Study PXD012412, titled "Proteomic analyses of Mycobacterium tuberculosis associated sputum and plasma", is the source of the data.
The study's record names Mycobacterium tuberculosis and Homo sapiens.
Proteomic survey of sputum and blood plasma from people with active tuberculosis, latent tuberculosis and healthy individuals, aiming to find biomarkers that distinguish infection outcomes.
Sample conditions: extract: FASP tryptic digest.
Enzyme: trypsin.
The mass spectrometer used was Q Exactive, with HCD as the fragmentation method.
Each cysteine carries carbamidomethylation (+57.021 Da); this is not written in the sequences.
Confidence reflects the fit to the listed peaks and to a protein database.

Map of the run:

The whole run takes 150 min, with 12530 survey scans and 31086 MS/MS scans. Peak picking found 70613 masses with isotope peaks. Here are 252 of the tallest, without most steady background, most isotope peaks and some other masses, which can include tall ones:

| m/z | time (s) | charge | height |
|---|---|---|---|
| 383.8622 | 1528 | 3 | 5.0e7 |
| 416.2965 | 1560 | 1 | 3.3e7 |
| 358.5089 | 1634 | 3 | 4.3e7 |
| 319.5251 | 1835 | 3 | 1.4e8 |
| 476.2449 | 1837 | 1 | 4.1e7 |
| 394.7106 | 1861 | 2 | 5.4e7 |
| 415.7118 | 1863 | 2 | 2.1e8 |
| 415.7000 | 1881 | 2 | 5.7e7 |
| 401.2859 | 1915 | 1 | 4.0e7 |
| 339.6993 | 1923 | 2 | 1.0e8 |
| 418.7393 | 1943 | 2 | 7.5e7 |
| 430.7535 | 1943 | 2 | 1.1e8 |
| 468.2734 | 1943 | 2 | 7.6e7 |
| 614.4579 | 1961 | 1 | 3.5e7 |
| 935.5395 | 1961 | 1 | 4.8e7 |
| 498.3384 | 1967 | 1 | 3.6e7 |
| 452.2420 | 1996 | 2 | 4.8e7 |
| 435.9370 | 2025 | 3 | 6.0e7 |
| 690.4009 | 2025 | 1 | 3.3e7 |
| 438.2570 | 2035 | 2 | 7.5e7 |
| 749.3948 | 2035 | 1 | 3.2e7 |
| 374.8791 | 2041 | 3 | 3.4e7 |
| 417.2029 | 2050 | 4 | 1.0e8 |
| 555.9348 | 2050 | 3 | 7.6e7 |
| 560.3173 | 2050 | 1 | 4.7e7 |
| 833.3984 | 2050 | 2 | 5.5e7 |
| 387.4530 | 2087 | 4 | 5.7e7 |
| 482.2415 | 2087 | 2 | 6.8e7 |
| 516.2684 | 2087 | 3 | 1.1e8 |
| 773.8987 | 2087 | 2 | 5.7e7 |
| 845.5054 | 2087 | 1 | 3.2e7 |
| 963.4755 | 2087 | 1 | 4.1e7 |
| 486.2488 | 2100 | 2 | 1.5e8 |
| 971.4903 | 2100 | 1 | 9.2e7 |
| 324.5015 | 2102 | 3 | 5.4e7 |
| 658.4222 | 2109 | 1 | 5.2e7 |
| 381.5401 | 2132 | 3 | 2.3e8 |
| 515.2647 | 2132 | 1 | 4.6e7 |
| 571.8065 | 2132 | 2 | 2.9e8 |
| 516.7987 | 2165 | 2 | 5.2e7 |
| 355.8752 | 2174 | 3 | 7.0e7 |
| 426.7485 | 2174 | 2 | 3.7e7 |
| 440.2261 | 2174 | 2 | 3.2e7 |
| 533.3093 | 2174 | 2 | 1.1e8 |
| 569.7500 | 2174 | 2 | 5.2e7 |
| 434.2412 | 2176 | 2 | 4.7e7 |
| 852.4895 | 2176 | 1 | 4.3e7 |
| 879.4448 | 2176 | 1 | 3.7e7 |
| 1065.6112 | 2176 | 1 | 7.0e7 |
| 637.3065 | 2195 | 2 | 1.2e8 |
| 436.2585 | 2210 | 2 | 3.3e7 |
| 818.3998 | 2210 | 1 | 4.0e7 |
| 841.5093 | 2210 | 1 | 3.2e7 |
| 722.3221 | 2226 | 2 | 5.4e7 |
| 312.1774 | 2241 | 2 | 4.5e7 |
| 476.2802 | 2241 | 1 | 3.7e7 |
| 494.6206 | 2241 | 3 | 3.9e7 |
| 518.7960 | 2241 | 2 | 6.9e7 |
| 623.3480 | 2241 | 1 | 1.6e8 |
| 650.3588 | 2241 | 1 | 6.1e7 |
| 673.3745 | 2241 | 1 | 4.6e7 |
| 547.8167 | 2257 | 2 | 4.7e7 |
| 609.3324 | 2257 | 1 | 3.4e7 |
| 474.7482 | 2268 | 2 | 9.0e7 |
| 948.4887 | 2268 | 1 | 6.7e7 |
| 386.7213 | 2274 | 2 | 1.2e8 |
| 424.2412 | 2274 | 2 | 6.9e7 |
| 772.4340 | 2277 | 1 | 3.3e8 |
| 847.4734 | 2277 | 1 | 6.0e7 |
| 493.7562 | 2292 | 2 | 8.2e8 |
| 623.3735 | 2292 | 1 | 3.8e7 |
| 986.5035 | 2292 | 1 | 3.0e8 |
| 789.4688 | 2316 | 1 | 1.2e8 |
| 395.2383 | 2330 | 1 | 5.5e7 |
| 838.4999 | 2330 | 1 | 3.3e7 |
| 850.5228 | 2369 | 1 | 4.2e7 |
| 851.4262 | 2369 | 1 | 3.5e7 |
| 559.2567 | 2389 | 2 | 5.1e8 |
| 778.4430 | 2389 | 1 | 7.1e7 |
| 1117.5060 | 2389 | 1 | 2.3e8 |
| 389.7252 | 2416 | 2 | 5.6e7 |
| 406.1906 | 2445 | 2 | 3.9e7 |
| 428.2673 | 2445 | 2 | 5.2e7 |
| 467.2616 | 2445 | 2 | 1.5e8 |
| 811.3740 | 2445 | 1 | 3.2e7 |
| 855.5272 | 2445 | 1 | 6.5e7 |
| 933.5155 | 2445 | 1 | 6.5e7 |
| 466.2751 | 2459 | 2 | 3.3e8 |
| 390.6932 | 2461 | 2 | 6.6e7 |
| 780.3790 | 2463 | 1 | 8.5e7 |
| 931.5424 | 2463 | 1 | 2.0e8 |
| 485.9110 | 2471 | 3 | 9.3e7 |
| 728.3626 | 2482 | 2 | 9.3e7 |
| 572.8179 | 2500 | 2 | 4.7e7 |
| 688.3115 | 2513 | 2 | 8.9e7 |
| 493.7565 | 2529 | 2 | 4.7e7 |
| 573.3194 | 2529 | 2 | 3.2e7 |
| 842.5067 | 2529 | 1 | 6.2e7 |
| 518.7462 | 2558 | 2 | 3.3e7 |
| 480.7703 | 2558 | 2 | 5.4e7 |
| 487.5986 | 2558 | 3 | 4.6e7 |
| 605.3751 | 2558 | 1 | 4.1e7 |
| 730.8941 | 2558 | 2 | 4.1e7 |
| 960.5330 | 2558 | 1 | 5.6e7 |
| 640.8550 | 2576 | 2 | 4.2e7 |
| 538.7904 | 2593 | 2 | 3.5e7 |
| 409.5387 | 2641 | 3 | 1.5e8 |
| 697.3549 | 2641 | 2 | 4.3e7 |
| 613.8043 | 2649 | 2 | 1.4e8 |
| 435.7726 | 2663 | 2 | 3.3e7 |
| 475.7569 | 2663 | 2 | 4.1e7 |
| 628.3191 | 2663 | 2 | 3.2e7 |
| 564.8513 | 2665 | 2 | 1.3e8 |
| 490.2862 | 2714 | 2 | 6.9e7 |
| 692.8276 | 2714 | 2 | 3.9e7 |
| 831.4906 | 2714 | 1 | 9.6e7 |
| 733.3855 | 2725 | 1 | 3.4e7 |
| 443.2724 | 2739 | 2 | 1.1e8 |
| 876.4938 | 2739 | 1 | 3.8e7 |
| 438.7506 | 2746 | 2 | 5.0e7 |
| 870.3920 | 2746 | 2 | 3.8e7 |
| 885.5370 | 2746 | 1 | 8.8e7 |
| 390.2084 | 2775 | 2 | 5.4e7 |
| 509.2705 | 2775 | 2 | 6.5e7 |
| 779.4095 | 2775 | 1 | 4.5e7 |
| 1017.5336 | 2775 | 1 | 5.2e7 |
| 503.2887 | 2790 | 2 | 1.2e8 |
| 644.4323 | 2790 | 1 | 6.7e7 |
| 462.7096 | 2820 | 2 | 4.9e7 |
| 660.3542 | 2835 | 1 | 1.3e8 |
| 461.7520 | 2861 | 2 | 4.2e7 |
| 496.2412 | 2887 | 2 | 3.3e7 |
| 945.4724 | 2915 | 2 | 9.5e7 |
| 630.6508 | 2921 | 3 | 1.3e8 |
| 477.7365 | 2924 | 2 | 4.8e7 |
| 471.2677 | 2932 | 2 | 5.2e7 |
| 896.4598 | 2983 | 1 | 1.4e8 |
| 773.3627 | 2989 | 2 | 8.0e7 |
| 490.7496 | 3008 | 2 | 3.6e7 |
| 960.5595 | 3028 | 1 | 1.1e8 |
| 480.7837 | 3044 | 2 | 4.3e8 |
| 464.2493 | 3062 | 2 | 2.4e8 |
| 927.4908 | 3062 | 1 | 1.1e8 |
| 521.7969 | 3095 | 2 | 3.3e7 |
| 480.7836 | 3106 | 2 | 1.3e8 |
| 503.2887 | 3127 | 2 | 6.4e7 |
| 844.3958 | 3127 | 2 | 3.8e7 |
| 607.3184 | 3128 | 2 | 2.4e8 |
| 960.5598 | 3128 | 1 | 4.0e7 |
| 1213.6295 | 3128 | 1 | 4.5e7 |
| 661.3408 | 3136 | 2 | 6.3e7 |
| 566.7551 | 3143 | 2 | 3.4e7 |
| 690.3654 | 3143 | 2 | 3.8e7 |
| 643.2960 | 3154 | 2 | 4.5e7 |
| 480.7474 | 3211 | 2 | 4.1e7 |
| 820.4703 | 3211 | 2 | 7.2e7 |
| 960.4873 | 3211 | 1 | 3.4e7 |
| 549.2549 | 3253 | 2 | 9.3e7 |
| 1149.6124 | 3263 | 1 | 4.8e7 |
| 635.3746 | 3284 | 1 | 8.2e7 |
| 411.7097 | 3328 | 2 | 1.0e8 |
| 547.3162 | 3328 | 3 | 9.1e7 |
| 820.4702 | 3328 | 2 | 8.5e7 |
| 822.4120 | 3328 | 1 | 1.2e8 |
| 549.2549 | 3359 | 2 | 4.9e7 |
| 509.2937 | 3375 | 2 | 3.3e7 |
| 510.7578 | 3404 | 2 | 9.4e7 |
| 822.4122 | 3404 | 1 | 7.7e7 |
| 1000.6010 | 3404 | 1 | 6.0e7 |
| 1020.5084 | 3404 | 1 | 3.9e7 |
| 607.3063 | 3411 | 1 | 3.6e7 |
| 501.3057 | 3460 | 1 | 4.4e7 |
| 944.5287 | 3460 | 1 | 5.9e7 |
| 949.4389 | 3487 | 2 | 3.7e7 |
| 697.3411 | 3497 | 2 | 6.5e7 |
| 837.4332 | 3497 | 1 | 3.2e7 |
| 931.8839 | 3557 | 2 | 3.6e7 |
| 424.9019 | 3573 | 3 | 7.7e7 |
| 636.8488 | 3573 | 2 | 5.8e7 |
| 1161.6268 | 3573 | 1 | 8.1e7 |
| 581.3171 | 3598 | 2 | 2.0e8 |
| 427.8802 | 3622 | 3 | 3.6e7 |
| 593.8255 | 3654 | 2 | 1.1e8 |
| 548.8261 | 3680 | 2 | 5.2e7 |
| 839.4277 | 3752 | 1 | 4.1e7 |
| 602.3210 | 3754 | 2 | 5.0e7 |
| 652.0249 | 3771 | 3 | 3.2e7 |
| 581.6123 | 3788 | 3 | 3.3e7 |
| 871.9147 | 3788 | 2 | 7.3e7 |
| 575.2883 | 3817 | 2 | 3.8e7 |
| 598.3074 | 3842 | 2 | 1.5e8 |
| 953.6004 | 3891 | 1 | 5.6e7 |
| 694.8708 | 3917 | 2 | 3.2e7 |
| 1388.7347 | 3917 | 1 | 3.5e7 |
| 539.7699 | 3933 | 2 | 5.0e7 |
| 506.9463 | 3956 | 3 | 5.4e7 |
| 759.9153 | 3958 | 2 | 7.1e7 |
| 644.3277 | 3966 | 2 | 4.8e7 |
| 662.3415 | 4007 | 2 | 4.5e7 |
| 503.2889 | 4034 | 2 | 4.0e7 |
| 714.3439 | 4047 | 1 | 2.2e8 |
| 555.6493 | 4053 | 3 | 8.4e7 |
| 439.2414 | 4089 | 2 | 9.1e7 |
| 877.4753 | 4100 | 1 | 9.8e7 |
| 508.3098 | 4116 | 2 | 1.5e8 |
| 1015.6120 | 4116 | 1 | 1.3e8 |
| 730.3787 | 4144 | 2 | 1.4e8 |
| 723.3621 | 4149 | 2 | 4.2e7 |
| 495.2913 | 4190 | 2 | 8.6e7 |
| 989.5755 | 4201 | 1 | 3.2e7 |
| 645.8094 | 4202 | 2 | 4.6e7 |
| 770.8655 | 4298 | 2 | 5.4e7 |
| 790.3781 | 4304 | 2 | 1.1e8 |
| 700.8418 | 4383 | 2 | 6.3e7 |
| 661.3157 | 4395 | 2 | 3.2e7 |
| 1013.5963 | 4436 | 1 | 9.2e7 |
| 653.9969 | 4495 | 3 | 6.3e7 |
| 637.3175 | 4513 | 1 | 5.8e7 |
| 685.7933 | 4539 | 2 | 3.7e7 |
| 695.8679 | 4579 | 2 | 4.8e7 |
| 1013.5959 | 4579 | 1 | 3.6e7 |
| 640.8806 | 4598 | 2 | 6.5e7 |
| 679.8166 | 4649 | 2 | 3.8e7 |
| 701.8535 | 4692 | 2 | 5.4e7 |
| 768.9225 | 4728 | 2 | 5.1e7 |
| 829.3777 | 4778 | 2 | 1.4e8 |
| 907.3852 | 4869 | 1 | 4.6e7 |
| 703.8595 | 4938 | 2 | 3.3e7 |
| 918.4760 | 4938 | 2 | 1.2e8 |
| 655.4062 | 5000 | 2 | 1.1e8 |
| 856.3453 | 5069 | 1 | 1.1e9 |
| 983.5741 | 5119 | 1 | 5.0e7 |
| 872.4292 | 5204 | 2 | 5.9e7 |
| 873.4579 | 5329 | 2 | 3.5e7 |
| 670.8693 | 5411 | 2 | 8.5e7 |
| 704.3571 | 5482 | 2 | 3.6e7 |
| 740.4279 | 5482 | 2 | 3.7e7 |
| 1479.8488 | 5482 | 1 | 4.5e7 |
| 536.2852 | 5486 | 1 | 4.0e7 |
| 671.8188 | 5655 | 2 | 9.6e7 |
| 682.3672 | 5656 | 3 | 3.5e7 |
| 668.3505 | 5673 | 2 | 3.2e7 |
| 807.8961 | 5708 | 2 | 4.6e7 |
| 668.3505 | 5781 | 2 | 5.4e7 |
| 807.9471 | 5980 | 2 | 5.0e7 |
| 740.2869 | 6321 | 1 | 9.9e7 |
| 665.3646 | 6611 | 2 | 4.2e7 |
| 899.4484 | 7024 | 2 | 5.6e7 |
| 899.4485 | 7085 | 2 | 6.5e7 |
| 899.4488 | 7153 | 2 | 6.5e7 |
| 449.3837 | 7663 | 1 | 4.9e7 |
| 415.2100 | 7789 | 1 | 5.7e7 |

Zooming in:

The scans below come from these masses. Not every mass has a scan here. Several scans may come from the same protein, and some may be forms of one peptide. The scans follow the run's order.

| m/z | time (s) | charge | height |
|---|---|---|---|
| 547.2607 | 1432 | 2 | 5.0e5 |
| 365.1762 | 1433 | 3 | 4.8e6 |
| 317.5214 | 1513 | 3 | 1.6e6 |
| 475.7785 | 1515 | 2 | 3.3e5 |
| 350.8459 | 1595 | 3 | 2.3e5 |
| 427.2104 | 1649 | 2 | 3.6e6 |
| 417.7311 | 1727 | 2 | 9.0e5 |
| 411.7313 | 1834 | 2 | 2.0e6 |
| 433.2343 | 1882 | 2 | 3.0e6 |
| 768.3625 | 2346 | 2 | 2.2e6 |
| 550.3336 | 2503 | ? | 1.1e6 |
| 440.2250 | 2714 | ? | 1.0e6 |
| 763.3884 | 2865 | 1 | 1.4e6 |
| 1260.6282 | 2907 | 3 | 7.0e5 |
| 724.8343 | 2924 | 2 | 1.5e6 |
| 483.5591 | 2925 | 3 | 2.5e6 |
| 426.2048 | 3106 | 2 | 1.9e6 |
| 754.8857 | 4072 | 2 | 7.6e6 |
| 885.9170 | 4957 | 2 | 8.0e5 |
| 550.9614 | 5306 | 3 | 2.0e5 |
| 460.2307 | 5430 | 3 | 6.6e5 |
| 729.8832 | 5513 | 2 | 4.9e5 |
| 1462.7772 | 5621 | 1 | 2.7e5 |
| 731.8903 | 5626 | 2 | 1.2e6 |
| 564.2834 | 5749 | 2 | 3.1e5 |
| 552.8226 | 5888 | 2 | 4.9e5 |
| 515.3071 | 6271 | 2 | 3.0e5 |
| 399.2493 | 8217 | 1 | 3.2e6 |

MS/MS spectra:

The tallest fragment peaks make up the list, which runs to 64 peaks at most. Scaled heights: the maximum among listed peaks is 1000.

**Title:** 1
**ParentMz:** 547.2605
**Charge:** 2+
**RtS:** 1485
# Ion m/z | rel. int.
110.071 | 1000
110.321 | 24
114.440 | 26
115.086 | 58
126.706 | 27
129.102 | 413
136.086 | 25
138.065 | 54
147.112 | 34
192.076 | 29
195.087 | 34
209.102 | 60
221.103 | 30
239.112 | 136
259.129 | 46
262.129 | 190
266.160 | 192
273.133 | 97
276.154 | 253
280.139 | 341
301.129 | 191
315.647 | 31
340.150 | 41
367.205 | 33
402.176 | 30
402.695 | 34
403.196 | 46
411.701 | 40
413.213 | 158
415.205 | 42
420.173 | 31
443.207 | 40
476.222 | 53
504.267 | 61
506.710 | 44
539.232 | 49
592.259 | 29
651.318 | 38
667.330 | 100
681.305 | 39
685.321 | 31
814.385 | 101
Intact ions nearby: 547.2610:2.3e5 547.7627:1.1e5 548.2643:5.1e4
Leading candidate: AAHYHTHKE [firm, 99%]
Annotated peaks:
ion	m/z
y2	276.154
y3	413.213
y5	651.318
y6	814.385
y7^2+	476.222
b3	280.139
b4	443.207
b6	681.305
y2-17	259.129
b3-18	262.129
a2	115.086
a4	415.205
int AH	209.102
int HT-18	221.103
int HT	239.112
int HK	266.160
int HY-28	273.133
int HY	301.129
int THK	367.205
int YHT	402.176
int HTHK	504.267
int HYHT	539.232
imm H	110.071

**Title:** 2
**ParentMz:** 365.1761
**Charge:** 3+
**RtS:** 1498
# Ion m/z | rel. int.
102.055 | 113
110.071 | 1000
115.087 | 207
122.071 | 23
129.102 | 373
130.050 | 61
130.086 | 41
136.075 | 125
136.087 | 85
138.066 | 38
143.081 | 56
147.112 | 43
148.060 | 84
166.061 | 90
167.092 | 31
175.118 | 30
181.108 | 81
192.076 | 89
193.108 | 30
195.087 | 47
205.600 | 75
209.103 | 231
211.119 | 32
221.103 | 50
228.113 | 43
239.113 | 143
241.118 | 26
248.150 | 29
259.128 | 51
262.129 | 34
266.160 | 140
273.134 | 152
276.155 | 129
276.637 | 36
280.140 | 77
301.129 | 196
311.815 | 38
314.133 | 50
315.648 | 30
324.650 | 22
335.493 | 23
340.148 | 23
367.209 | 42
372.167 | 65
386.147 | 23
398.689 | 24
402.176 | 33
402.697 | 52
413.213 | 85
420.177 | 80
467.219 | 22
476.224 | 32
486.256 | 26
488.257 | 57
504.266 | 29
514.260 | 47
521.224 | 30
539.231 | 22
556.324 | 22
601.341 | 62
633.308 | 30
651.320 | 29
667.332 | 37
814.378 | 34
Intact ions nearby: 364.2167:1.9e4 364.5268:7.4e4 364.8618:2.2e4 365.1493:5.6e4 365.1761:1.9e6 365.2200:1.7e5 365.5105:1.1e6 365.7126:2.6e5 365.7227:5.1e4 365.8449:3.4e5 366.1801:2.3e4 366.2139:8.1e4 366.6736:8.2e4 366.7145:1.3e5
The same neutral mass as scan 1, in a different charge state and at about the same time. The peaks in common include that scan's b3, y2, y3, y5, y6 and y7^2+.
Leading candidate: AAHYHTHKE [firm, 99%]
Annotated peaks:
ion	m/z
y1	148.060
y2	276.155
y3	413.213
y4	514.260
y5	651.320
y6	814.378
y7^2+	476.224
b2	143.081
b3	280.140
y1-18	130.050
y2-17	259.128
y5-18	633.308
y6-18^2+	398.689
y7-18^2+	467.219
b3-18	262.129
a2	115.087
int AH-28	181.108
int AH	209.103
int HT-28	211.119
int HT-18	221.103
int HT	239.113
int HK	266.160
int HY-28	273.134
int HY	301.129
int THK	367.209
int AHY	372.167
int YHT	402.176
int HTHK	504.266
int HYHT	539.231
imm E	102.055
imm H	110.071
imm Y	136.075

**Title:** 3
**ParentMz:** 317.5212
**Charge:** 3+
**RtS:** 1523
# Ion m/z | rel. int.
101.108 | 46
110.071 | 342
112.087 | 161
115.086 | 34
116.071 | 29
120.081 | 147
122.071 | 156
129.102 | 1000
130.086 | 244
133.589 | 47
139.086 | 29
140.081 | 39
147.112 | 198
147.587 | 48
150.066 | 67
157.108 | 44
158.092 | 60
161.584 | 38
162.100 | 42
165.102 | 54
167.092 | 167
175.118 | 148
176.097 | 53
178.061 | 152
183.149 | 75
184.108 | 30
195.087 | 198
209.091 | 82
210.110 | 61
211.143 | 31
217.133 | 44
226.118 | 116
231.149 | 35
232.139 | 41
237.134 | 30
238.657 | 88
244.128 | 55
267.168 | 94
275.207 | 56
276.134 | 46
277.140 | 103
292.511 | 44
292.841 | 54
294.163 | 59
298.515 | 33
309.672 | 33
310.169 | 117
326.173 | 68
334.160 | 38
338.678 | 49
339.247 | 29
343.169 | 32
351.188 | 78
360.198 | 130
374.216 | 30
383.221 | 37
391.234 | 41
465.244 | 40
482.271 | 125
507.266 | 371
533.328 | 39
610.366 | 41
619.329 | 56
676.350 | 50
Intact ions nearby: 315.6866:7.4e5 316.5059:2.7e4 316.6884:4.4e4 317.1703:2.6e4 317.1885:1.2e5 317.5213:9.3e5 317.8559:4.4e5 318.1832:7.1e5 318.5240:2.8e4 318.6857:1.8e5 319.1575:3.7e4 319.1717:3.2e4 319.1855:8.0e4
Leading candidate: GHRPLDKK [firm, 98%]
Annotated peaks:
ion	m/z
y1	147.112
y2	275.207
y7^3+	298.515
b2	195.087
b3	351.188
b3^2+	176.097
b6	676.350
b6^2+	338.678
y1-18	129.102
y1-17	130.086
b3-17	334.160
a2	167.092
int PLD	326.173
int RPLD	482.271
imm K	101.108
imm H	110.071
imm R-17	112.087

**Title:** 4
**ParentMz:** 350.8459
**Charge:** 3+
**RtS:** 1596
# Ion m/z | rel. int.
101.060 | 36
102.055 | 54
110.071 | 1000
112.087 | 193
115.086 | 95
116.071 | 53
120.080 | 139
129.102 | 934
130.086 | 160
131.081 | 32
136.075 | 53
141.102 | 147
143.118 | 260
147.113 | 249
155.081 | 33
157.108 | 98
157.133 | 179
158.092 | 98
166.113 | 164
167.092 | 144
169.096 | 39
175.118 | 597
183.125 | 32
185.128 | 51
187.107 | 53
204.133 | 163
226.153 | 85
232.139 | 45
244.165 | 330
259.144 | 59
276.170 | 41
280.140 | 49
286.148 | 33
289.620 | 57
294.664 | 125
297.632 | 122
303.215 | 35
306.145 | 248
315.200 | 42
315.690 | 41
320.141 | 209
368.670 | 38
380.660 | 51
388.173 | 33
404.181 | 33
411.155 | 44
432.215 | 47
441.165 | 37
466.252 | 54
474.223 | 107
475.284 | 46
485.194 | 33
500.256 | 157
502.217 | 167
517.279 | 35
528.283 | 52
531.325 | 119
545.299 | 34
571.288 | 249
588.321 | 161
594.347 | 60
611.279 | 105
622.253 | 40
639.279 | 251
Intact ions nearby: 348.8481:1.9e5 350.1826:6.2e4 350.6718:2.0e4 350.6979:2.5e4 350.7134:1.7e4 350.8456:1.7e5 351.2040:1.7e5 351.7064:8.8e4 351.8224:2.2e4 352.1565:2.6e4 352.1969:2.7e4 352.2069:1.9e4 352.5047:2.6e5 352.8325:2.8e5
Leading candidate: RACNHPAPK [firm, 99%]
Annotated peaks:
ion	m/z
y1	147.113
y2	244.165
y3	315.200
b3	388.173
b4	502.217
b5	639.279
b5^2+	320.141
b6^2+	368.670
b7^2+	404.181
y1-18	129.102
y1-17	130.086
y2-18	226.153
b4-17	485.194
b5-17	622.253
a4	474.223
a5	611.279
imm H	110.071
imm R-17	112.087

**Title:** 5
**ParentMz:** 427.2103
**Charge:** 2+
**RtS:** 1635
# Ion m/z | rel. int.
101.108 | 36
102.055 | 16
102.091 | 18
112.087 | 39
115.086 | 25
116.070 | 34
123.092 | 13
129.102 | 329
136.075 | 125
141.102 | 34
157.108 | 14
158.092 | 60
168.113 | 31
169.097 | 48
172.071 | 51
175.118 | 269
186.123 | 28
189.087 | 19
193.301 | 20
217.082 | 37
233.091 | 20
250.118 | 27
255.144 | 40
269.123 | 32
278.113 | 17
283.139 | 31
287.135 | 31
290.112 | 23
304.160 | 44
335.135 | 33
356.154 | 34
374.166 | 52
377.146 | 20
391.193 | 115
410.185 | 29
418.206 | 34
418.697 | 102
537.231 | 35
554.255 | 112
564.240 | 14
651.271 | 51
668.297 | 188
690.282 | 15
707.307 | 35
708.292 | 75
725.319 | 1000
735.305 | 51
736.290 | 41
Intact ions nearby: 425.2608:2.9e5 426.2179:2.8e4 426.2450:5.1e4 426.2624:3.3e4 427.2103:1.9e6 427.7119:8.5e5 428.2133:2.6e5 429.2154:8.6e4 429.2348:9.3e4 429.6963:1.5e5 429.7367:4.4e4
Leading candidate: KGNYSER [firm, 99%]
Annotated peaks:
ion	m/z
y1	175.118
y2	304.160
y3	391.193
y4	554.255
y5	668.297
y6	725.319
b2	186.123
y1-18	157.108
y1-17	158.092
y2-17	287.135
y3-17	374.166
y4-17	537.231
y5-17	651.271
y6-18	707.307
y6-17	708.292
b2-18	168.113
b2-17	169.097
b3-17	283.139
a1	101.108
parent-18^2+	418.206
parent-17^2+	418.697
int GN	172.071
int SE-28	189.087
int SE	217.082
int NY-28	250.118
int NY	278.113
int GNY	335.135
imm E	102.055
imm R-17	112.087
imm Y	136.075

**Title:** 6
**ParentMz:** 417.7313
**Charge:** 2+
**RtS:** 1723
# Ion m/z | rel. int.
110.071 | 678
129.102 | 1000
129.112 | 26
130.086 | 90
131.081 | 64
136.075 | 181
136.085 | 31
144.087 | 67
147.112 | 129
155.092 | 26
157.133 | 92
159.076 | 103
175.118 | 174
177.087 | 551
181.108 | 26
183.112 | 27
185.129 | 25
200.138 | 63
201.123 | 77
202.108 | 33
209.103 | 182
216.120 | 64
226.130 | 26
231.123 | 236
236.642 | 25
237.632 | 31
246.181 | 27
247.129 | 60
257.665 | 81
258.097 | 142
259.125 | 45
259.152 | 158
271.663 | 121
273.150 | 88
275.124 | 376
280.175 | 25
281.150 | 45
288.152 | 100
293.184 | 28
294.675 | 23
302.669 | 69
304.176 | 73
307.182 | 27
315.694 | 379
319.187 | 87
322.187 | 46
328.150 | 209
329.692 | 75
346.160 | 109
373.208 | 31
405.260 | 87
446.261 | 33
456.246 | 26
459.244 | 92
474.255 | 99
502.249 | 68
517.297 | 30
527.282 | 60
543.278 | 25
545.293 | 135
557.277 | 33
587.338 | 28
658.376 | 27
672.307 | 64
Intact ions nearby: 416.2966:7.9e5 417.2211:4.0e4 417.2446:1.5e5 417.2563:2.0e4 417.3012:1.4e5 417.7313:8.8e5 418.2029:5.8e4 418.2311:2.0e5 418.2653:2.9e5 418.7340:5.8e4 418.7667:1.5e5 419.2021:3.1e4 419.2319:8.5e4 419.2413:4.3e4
Leading candidate: AKHHAISA [good, 90%]
Annotated peaks:
ion	m/z
y2	177.087
b2	200.138
b4	474.255
b4^2+	237.632
b5	545.293
b5^2+	273.150
b6	658.376
b6^2+	329.692
b7^2+	373.208
y2-18	159.076
b2-17	183.112
b3-18	319.187
b4-18	456.246
b5-18	527.282
a4	446.261
a5	517.297
int HAI	322.187
int HHA	346.160
int HHAI	459.244
imm H	110.071

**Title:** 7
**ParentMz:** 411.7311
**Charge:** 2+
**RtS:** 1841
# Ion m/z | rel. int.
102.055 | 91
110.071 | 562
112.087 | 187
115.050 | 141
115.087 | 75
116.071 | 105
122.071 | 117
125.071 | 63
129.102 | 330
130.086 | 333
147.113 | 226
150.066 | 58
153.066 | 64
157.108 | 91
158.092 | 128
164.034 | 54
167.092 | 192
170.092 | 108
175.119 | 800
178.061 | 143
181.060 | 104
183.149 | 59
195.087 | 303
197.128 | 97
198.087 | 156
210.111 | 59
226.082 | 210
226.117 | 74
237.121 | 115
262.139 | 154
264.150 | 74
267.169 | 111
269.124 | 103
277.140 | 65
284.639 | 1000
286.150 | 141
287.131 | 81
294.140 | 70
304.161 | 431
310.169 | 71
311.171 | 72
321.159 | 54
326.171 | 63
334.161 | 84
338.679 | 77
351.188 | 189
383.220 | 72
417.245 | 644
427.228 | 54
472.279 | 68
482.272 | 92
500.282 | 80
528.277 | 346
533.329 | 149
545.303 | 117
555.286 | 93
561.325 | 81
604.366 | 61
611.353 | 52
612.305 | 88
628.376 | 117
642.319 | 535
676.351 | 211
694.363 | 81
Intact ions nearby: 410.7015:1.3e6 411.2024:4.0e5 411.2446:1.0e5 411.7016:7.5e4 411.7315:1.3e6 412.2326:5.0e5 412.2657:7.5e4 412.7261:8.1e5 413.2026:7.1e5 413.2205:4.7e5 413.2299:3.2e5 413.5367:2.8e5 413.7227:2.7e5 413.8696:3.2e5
Relative to scan 3, the neutral mass is about 128.09 Da lighter. Shared peaks include that scan's b2, b3, b6, b6^2+ and y1.
Leading candidate: GHRPLDK [firm, 99%]
Annotated peaks:
ion	m/z
y1	147.113
y2	262.139
y4	472.279
y5	628.376
y6^2+	383.220
b2	195.087
b3	351.188
b5	561.325
b6	676.351
b6^2+	338.679
y1-18	129.102
y1-17	130.086
y5-17	611.353
b3-17	334.161
a2	167.092
a5	533.329
int PLD	326.171
int RPLD	482.272
imm H	110.071
imm R-17	112.087

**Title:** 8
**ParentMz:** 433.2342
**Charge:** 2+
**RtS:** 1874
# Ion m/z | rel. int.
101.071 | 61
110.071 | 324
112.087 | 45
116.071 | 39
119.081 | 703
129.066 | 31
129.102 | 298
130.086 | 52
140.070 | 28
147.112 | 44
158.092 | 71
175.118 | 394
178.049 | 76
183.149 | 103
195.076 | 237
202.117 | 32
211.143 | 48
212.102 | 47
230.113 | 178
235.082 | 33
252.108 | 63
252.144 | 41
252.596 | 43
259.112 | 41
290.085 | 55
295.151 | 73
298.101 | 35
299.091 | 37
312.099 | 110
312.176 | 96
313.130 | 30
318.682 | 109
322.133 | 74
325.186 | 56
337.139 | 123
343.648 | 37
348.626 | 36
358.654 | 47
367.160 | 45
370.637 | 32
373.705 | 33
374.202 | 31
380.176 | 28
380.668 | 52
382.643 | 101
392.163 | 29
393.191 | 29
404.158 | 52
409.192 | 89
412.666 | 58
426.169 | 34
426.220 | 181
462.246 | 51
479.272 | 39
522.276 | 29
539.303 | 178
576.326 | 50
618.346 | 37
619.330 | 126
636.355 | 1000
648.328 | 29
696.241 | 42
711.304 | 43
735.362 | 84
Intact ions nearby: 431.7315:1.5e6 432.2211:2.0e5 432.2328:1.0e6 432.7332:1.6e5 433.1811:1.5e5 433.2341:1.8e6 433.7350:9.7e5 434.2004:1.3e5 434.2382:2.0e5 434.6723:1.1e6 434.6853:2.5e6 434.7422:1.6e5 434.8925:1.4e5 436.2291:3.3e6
Leading candidate: TQPLNHR [firm, 99%]
Annotated peaks:
ion	m/z
y1	175.118
y2	312.176
y3	426.220
y4	539.303
y5	636.355
y5^2+	318.682
b2	230.113
y1-17	158.092
y2-17	295.151
y3-17	409.192
y4-17	522.276
y5-17	619.330
b2-18	212.102
a2	202.117
int PL-28	183.149
int PL	211.143
int NH	252.108
int PLN	325.186
int PLNH	462.246
imm Q	101.071
imm H	110.071
imm R-17	112.087

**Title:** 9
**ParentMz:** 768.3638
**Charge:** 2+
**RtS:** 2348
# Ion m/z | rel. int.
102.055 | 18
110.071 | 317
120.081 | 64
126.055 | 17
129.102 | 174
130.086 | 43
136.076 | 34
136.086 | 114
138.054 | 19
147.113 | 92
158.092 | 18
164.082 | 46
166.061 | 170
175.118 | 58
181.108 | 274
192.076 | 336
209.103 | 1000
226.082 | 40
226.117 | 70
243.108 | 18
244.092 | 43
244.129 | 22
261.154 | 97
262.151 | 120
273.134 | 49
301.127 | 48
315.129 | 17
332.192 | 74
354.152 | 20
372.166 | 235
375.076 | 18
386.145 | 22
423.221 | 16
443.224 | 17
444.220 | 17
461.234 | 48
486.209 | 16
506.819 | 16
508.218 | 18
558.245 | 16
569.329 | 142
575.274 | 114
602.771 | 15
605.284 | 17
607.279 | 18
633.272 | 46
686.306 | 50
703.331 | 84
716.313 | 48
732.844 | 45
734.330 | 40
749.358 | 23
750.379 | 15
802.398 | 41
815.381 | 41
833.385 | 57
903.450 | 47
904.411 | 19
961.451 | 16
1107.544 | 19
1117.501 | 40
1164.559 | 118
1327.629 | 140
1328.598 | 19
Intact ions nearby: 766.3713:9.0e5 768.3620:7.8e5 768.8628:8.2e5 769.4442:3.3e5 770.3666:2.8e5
Leading candidate: AHYGGFTVQNEANK [firm, 99%]
Annotated peaks:
ion	m/z
y1	147.113
y2	261.154
y3	332.192
y4	461.234
y5	575.274
y6	703.331
y7	802.398
y8	903.450
y10	1107.544
y11	1164.559
y12	1327.629
y13^2+	732.844
b2	209.103
b3	372.166
b5	486.209
b6	633.272
b7	734.330
b8	833.385
b9	961.451
b11^2+	602.771
y1-18	129.102
y1-17	130.086
y2-17	244.129
y4-18	443.224
y5-17	558.245
y6-17	686.306
b3-18	354.152
b7-18	716.313
b8-18	815.381
a2	181.108
a6	605.284
int NE-18	226.082
int QN	243.108
int NE	244.092
int HY-28	273.134
int HY	301.127
int NEA	315.129
imm E	102.055
imm H	110.071
imm F	120.081
imm Y	136.076

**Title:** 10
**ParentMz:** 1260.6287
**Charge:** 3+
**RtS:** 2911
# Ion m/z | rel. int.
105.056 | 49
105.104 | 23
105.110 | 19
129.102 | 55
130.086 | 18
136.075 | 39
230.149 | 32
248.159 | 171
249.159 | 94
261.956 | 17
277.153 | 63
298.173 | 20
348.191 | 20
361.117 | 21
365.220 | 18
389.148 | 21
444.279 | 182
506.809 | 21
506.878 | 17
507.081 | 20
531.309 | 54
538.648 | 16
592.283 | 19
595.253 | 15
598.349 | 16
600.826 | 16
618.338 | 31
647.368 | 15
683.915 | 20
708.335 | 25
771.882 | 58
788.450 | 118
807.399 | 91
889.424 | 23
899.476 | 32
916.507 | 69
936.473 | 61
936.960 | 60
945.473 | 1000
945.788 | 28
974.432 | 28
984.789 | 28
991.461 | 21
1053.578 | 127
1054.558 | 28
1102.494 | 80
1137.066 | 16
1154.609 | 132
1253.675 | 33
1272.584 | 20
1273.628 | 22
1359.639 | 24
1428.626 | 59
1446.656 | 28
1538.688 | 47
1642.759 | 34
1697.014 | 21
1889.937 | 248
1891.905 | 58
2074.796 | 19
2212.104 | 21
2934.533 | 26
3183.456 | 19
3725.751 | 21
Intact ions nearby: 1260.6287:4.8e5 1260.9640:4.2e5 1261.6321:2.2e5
Leading candidate: unidentified

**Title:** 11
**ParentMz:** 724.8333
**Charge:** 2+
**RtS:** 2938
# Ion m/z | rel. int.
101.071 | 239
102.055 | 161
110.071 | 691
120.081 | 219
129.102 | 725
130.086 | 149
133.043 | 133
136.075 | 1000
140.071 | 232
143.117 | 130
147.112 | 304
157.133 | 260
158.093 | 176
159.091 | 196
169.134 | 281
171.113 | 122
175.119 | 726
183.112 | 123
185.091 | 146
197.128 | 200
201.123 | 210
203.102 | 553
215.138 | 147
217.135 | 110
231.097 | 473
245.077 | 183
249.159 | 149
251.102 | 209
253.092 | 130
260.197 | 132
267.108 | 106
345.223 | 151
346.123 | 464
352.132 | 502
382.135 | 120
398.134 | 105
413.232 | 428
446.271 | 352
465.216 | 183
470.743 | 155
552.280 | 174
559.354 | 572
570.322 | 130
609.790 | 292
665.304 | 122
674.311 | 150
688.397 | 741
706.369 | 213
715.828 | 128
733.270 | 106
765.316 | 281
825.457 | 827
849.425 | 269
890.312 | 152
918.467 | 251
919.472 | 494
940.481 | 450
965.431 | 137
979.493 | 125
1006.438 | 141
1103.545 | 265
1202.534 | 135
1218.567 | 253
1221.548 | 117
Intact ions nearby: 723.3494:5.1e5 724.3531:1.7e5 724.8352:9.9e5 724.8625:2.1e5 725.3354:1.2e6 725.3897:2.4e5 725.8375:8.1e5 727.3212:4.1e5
Leading candidate: TEDYDHEITGLR [firm, 99%]
Annotated peaks:
ion	m/z
y1	175.119
y3	345.223
y4	446.271
y5	559.354
y6	688.397
y7	825.457
y7^2+	413.232
y8	940.481
y8^2+	470.743
y9	1103.545
y9^2+	552.280
y10	1218.567
y10^2+	609.790
y11^2+	674.311
b2	231.097
b3	346.123
b7	890.312
y1-17	158.093
y11-18^2+	665.304
a2	203.102
parent-18^2+	715.828
int GL-28	143.117
int GL	171.113
int IT-18	197.128
int IT	215.138
int ED	245.077
int DH	253.092
int HE	267.108
int DHE	382.135
imm E	102.055
imm H	110.071
imm Y	136.075

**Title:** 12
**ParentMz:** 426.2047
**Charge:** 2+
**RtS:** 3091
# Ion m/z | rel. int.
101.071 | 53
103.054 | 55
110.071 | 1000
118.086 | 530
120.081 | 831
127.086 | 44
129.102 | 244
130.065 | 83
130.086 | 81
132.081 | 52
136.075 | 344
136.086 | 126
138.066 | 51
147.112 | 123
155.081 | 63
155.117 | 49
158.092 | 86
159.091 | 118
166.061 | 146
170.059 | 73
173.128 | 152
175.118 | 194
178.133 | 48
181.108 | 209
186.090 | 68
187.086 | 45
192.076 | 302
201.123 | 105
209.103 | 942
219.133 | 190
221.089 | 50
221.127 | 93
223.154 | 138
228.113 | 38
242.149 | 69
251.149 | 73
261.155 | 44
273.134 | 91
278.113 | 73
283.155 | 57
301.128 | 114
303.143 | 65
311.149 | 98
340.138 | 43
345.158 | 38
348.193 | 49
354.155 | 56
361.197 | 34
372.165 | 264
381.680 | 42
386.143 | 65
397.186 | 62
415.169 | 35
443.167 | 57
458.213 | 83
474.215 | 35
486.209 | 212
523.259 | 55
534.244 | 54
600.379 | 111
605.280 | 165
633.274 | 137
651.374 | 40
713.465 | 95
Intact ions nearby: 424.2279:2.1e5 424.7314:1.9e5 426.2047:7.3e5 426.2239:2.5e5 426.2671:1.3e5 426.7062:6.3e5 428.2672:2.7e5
Relative to scan 9, this peptide measures about 684.32 Da lighter. The peaks in common include scan 9's b2, b3, b5 and b6. Shifted by that mass: scan 9's y8 to 219.133 (y2 here).
Leading candidate: AHYGGFTV [good, 95%]
Annotated peaks:
ion	m/z
y1	118.086
y2	219.133
b2	209.103
b3	372.165
b5	486.209
b6	633.274
y2-18	201.123
y3-18	348.193
y7-18^2+	381.680
b3-18	354.155
a2	181.108
a5	458.213
a6	605.280
int HY-28	273.134
int YGG	278.113
int HY	301.128
int HYGG	415.169
imm H	110.071
imm F	120.081
imm Y	136.075

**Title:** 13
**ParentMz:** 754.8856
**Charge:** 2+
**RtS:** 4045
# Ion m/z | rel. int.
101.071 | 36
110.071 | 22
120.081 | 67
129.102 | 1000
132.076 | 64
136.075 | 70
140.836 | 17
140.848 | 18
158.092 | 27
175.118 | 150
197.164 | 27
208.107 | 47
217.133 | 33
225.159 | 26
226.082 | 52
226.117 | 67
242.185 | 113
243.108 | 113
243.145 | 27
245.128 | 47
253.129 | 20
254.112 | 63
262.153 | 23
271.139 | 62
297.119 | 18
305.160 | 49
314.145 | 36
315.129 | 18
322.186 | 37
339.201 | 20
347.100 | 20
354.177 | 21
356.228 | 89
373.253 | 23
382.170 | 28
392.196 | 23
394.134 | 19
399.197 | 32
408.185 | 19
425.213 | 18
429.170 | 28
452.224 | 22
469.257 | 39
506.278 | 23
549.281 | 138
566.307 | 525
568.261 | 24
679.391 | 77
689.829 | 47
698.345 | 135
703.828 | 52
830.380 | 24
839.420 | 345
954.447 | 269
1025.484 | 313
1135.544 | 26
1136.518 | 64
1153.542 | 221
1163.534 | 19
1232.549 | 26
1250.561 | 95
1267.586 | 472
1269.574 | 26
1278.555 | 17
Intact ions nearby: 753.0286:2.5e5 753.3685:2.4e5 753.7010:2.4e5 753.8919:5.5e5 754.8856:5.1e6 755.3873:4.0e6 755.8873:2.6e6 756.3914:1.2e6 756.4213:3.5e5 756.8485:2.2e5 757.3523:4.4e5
Leading candidate: IKNQADCIPFFR [firm, 99%]
Annotated peaks:
ion	m/z
y1	175.118
y2	322.186
y3	469.257
y4	566.307
y5	679.391
y6	839.420
y7	954.447
y8	1025.484
y9	1153.542
y10	1267.586
y11^2+	698.345
b2	242.185
b3	356.228
b7	830.380
y1-17	158.092
y2-17	305.160
y3-17	452.224
y4-17	549.281
y9-17	1136.518
y10-17	1250.561
y11-17^2+	689.829
b2-17	225.159
b3-17	339.201
int PF-28	217.133
int NQ	243.108
int KN	243.145
int PF	245.128
int NQA	314.145
int QAD	315.129
int ADC	347.100
int PFF	392.196
int NQAD	429.170
imm Q	101.071
imm F	120.081

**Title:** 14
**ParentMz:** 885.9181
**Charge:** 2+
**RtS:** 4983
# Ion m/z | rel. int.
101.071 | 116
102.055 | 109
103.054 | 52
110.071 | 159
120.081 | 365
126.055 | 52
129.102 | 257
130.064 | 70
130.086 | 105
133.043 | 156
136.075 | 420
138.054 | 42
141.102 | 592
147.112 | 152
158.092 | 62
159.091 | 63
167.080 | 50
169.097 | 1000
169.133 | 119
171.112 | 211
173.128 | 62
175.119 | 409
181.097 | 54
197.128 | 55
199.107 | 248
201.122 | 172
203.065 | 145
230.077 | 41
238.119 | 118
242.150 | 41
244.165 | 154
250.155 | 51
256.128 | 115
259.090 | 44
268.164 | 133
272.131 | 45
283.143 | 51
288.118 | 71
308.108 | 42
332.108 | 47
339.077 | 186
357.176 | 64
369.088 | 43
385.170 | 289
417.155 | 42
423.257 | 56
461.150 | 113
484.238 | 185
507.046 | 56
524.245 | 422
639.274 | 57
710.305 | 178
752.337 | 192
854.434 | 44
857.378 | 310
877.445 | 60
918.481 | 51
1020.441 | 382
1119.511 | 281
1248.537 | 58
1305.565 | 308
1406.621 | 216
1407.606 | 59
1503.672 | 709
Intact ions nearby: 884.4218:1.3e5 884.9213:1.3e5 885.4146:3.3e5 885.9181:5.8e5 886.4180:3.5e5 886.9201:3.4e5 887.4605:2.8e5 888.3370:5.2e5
Leading candidate: APVPTGEVYFADSFDR [firm, 99%]
Annotated peaks:
ion	m/z
y1	175.119
y4	524.245
y5	639.274
y6	710.305
y7	857.378
y8	1020.441
y9	1119.511
y10	1248.537
y11	1305.565
y12	1406.621
y13	1503.672
y13^2+	752.337
b2	169.097
b3	268.164
y1-17	158.092
y2-18	272.131
b3-18	250.155
a2	141.102
int PV-28	169.133
int PT-28	171.112
int PT-18	181.097
int PV	197.128
int PT	199.107
int DS	203.065
int PTG-18	238.119
int PTG	256.128
int TGE	288.118
int PTGE	385.170
int PTGEV	484.238
imm E	102.055
imm F	120.081
imm Y	136.075

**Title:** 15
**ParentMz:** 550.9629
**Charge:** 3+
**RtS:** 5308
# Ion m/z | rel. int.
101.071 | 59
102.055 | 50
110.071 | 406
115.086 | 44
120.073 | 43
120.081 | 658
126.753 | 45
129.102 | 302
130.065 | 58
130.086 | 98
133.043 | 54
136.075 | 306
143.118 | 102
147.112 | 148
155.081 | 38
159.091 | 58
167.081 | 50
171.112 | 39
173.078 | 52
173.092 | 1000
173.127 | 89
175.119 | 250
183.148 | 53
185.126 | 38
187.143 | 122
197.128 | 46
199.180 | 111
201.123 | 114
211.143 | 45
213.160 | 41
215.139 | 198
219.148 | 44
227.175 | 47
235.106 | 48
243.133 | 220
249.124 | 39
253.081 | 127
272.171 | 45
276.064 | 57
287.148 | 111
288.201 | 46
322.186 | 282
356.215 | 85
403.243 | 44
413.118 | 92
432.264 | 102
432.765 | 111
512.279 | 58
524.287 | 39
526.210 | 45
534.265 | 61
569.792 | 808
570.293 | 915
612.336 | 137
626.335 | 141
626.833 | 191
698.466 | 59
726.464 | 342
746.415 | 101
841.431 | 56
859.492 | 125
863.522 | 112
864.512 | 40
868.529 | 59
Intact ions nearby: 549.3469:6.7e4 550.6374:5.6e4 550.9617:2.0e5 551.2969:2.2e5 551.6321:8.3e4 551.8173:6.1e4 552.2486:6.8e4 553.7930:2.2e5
Leading candidate: FRVPLLHCDLINPG [firm, 99%]
Annotated peaks:
ion	m/z
y2	173.092
b3	403.243
b6	726.464
b7	863.522
b7^2+	432.264
b8^2+	512.279
b9^2+	569.792
b10^2+	626.335
y2-18	155.081
b2-17	287.148
a6	698.466
int LHCD	526.210
imm H	110.071
imm F	120.081
imm C(cam)	133.043
b7^2+ 13C	432.765
b9^2+ 13C	570.293
b10^2+ 13C	626.833

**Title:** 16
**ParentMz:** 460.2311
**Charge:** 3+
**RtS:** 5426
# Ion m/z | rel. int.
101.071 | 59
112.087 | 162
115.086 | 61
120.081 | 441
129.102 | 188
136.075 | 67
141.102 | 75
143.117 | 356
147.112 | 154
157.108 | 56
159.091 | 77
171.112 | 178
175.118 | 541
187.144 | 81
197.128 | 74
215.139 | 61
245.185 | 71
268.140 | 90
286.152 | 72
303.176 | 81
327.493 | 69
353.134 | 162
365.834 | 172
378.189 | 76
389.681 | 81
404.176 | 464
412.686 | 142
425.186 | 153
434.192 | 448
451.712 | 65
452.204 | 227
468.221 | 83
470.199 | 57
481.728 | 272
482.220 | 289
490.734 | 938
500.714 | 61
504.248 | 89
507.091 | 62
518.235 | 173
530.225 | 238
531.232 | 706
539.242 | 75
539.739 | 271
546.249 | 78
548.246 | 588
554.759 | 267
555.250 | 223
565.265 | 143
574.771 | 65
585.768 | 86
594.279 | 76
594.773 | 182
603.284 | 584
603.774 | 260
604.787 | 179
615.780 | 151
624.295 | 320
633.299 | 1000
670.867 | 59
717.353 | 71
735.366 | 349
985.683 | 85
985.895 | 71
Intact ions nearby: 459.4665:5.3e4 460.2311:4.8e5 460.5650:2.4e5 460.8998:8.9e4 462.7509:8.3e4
Leading candidate: none found

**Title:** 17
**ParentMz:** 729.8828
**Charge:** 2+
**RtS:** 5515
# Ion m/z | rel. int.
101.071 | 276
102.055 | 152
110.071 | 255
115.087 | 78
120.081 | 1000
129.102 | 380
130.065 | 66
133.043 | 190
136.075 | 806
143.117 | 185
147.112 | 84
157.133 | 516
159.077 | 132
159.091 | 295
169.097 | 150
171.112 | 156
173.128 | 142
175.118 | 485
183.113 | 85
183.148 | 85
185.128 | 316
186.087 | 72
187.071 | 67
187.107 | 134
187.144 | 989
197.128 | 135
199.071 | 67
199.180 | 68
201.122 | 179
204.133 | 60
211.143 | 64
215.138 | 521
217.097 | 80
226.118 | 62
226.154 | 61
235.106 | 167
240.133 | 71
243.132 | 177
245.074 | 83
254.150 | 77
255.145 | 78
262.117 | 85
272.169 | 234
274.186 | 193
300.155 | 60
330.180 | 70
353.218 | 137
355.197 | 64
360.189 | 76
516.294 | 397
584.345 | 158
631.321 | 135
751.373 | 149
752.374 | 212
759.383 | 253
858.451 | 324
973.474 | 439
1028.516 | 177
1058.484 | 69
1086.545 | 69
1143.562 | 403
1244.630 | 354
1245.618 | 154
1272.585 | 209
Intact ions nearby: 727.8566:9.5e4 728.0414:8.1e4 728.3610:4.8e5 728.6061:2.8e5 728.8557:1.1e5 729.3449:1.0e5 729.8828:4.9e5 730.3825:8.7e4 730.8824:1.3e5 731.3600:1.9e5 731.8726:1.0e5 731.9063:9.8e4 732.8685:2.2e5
Leading candidate: TLTGLDVQDMLPR [firm, 99%]
Annotated peaks:
ion	m/z
y1	175.118
y2	272.169
y4	516.294
y5	631.321
y6	759.383
y7	858.451
y8	973.474
y9	1086.545
y10	1143.562
y11	1244.630
b2	215.138
y2-17	255.145
b2-18	197.128
b4-18	355.197
a2	187.144
imm Q	101.071

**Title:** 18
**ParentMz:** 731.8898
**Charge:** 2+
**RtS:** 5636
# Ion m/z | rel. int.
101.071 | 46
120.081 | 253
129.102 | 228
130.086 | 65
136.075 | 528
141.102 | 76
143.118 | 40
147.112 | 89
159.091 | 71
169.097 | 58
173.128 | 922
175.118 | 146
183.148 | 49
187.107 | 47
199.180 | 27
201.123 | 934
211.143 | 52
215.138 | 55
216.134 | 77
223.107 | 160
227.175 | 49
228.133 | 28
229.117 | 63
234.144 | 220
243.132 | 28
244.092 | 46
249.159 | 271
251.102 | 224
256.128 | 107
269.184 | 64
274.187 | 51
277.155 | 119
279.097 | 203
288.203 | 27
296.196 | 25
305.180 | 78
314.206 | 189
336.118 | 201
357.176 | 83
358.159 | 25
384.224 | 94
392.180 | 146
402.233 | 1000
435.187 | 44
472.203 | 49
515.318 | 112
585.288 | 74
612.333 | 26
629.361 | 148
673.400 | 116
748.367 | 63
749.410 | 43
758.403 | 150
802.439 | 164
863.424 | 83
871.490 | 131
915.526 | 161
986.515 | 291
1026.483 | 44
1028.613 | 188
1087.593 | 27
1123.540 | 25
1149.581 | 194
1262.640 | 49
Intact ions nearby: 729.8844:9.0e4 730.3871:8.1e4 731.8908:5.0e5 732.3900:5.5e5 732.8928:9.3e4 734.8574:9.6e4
Leading candidate: SLLYDLENLPASK [firm, 99%]
Annotated peaks:
ion	m/z
y1	147.112
y2	234.144
y3	305.180
y4	402.233
y5	515.318
y6	629.361
y7	758.403
y8	871.490
y9	986.515
y10	1149.581
b2	201.123
b3	314.206
y1-18	129.102
y1-17	130.086
y2-18	216.134
y4-18	384.224
y6-17	612.333
b3-18	296.196
a2	173.128
int PA-28	141.102
int PA	169.097
int LP-28	183.148
int LL-28	199.180
int LP	211.143
int LE-28	215.138
int LL	227.175
int NL	228.133
int DL	229.117
int LE	243.132
int EN	244.092
int LY-28	249.159
int YD-28	251.102
int PAS	256.128
int LY	277.155
int YD	279.097
int LEN	357.176
int DLE	358.159
int LYD	392.180
int DLEN	472.203
imm Y	136.075

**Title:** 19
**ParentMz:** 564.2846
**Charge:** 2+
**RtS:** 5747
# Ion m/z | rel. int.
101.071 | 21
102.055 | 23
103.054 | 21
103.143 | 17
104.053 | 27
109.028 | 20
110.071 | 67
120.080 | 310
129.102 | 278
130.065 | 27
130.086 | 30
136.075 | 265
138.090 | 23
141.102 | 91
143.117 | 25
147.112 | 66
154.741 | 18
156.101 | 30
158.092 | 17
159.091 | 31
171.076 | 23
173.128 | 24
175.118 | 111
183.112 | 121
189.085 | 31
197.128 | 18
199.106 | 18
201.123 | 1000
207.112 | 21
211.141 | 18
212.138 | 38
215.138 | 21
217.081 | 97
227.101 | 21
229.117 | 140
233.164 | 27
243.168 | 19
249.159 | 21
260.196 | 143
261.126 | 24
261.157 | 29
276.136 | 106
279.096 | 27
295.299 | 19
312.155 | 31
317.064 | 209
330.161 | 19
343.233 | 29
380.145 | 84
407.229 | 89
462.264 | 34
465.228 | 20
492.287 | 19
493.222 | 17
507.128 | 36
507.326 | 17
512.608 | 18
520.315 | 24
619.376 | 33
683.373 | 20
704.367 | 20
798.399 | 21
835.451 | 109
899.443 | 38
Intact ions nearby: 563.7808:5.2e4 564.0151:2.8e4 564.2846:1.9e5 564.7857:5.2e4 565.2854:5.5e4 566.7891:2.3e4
Leading candidate: DLTDYLM(ox)KI [firm, 99%]
Annotated peaks:
ion	m/z
y2	260.196
y3	407.229
y4	520.315
y5	683.373
y6	798.399
y7	899.443
b2	229.117
b3	330.161
y2-17	243.168
y3-64	343.233
y5-64	619.376
y7-64	835.451
b3-18	312.155
a2	201.123
int TD-28	189.085
int LT-18	197.128
int LT	215.138
int TD	217.081
int LM(ox)	261.126
int M(ox)K	276.136
int DY	279.096
int TDY	380.145
int LTDY	493.222
imm M	104.053
imm Y	136.075

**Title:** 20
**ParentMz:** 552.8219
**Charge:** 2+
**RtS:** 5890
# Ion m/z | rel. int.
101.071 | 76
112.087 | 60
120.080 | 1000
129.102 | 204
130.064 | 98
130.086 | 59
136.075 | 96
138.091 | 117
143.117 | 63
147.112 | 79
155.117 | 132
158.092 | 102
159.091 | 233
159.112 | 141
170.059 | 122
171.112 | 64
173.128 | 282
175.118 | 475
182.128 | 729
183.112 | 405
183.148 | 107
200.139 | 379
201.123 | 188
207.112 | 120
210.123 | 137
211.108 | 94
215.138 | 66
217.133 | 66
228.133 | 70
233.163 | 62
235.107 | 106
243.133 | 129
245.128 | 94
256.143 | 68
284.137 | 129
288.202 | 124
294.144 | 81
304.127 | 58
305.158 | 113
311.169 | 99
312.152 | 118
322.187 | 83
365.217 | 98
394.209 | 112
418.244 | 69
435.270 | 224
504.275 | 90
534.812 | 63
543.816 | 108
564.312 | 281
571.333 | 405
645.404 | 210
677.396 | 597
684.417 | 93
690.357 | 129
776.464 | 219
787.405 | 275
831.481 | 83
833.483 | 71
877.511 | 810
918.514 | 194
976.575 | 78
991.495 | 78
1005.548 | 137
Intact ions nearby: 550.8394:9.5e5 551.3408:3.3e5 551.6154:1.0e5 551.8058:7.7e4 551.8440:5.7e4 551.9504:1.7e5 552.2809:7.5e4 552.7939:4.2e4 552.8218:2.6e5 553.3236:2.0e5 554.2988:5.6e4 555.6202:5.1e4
Leading candidate: QVTVLELFR [firm, 99%]
Annotated peaks:
ion	m/z
y1	175.118
y2	322.187
y3	435.270
y4	564.312
y5	677.396
y6	776.464
y7	877.511
y8	976.575
b2	228.133
y1-17	158.092
y2-17	305.158
y3-17	418.244
b2-18	210.123
b2-17	211.108
b3-18	311.169
b3-17	312.152
a1	101.071
a2	200.139
parent-18^2+	543.816
int VT-28	173.128
int VT-18	183.112
int VT	201.123
int LE-28	215.138
int LE	243.133
imm R-17	112.087
imm F	120.080
Looks chimeric with: VSSFLPWIR, 2+, precursor 552.81. Ions: y2 288.202, y4 571.333, y5 684.417, y6 831.481, y7 918.514, y8 1005.548

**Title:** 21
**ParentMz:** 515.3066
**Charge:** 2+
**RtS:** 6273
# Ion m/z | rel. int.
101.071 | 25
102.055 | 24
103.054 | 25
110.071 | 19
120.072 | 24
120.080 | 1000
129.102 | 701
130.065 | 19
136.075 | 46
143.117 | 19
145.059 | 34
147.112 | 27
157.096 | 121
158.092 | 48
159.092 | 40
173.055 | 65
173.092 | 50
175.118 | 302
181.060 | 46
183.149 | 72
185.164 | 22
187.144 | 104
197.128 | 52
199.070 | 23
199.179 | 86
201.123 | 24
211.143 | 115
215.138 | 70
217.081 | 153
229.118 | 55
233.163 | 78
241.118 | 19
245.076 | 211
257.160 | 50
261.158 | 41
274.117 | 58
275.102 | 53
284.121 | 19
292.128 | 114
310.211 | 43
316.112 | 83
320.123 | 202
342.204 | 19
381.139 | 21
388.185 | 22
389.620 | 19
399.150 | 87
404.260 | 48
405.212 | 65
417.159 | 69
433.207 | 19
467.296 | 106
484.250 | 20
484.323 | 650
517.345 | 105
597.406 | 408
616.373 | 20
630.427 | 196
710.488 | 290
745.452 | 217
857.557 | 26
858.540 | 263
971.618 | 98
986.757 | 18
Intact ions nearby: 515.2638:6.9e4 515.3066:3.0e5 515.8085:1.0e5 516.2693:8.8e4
Leading candidate: N(deam)GFLLPLVR [firm, 98%]
Annotated peaks:
ion	m/z
y1	175.118
y4	484.323
y5	597.406
y6	710.488
y7	857.557
b2	173.055
b3	320.123
b4	433.207
y1-17	158.092
y2-17	257.160
y4-17	467.296
a2	145.059
a3	292.128
a4	405.212
int LP-28	183.149
int LP	211.143
int FL-28	233.163
int FL	261.158
int PLV	310.211
imm F	120.080

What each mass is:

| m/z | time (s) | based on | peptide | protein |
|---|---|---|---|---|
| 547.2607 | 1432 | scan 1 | AAHYHTHKE | S100A12 |
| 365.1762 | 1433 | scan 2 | AAHYHTHKE | S100A12 |
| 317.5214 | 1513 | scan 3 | GHRPLDKK | FGB |
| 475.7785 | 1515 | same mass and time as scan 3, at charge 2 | GHRPLDKK | FGB |
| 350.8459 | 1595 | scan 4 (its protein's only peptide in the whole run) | RACNHPAPK | CFP (rests on one peptide) |
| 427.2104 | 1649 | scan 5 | KGNYSER | H2AC4 (or a close relative) |
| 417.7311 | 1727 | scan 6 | AKHHAISA | CANX (or a close relative) |
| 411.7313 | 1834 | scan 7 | GHRPLDK | FGB |
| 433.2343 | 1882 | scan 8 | TQPLNHR | CA6 |
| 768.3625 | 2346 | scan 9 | AHYGGFTVQNEANK | FGB |
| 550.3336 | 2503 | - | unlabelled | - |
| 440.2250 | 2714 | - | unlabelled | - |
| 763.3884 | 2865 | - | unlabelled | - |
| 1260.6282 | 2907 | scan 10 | unlabelled | - |
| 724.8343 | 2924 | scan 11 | TEDYDHEITGLR | ZG16B |
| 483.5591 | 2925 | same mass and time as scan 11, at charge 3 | TEDYDHEITGLR | ZG16B |
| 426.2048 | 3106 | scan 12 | AHYGGFTV | FGB |
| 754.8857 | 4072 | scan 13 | IKNQADCIPFFR | MPO |
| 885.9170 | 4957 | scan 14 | APVPTGEVYFADSFDR | CANX |
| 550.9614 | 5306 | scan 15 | FRVPLLHCDLINPG | RNASE3 |
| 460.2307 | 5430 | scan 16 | unlabelled | - |
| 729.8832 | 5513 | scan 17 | TLTGLDVQDMLPR | CA6 |
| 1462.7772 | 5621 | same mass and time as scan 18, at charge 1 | SLLYDLENLPASK | ARPC2 |
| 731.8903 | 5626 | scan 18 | SLLYDLENLPASK | ARPC2 |
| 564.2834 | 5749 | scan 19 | DLTDYLM(ox)KI | ACTG1 (or a close relative) |
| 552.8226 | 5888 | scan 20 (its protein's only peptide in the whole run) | QVTVLELFR | SLC2A14 (or a close relative) (rests on one peptide) |
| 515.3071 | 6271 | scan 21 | N(deam)GFLLPLVR | EPX |
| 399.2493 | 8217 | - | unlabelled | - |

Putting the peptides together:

- Scans 3, 7, 9 and 12: 4 peptides of Fibrinogen beta chain (FGB, P02675). These scans cover residues 45-52 and 354-367 of its 491 residues.
- Scans 6 and 14: 2 peptides of Calnexin (CANX, P27824). These scans cover residues 62-77 and 126-133 of its 592 residues. 1 of the peptides could also come from a close relative.
- Scans 8 and 17: 2 peptides of Carbonic anhydrase 6 (CA6, P23280). These scans cover residues 195-207 and 266-272 of its 308 residues.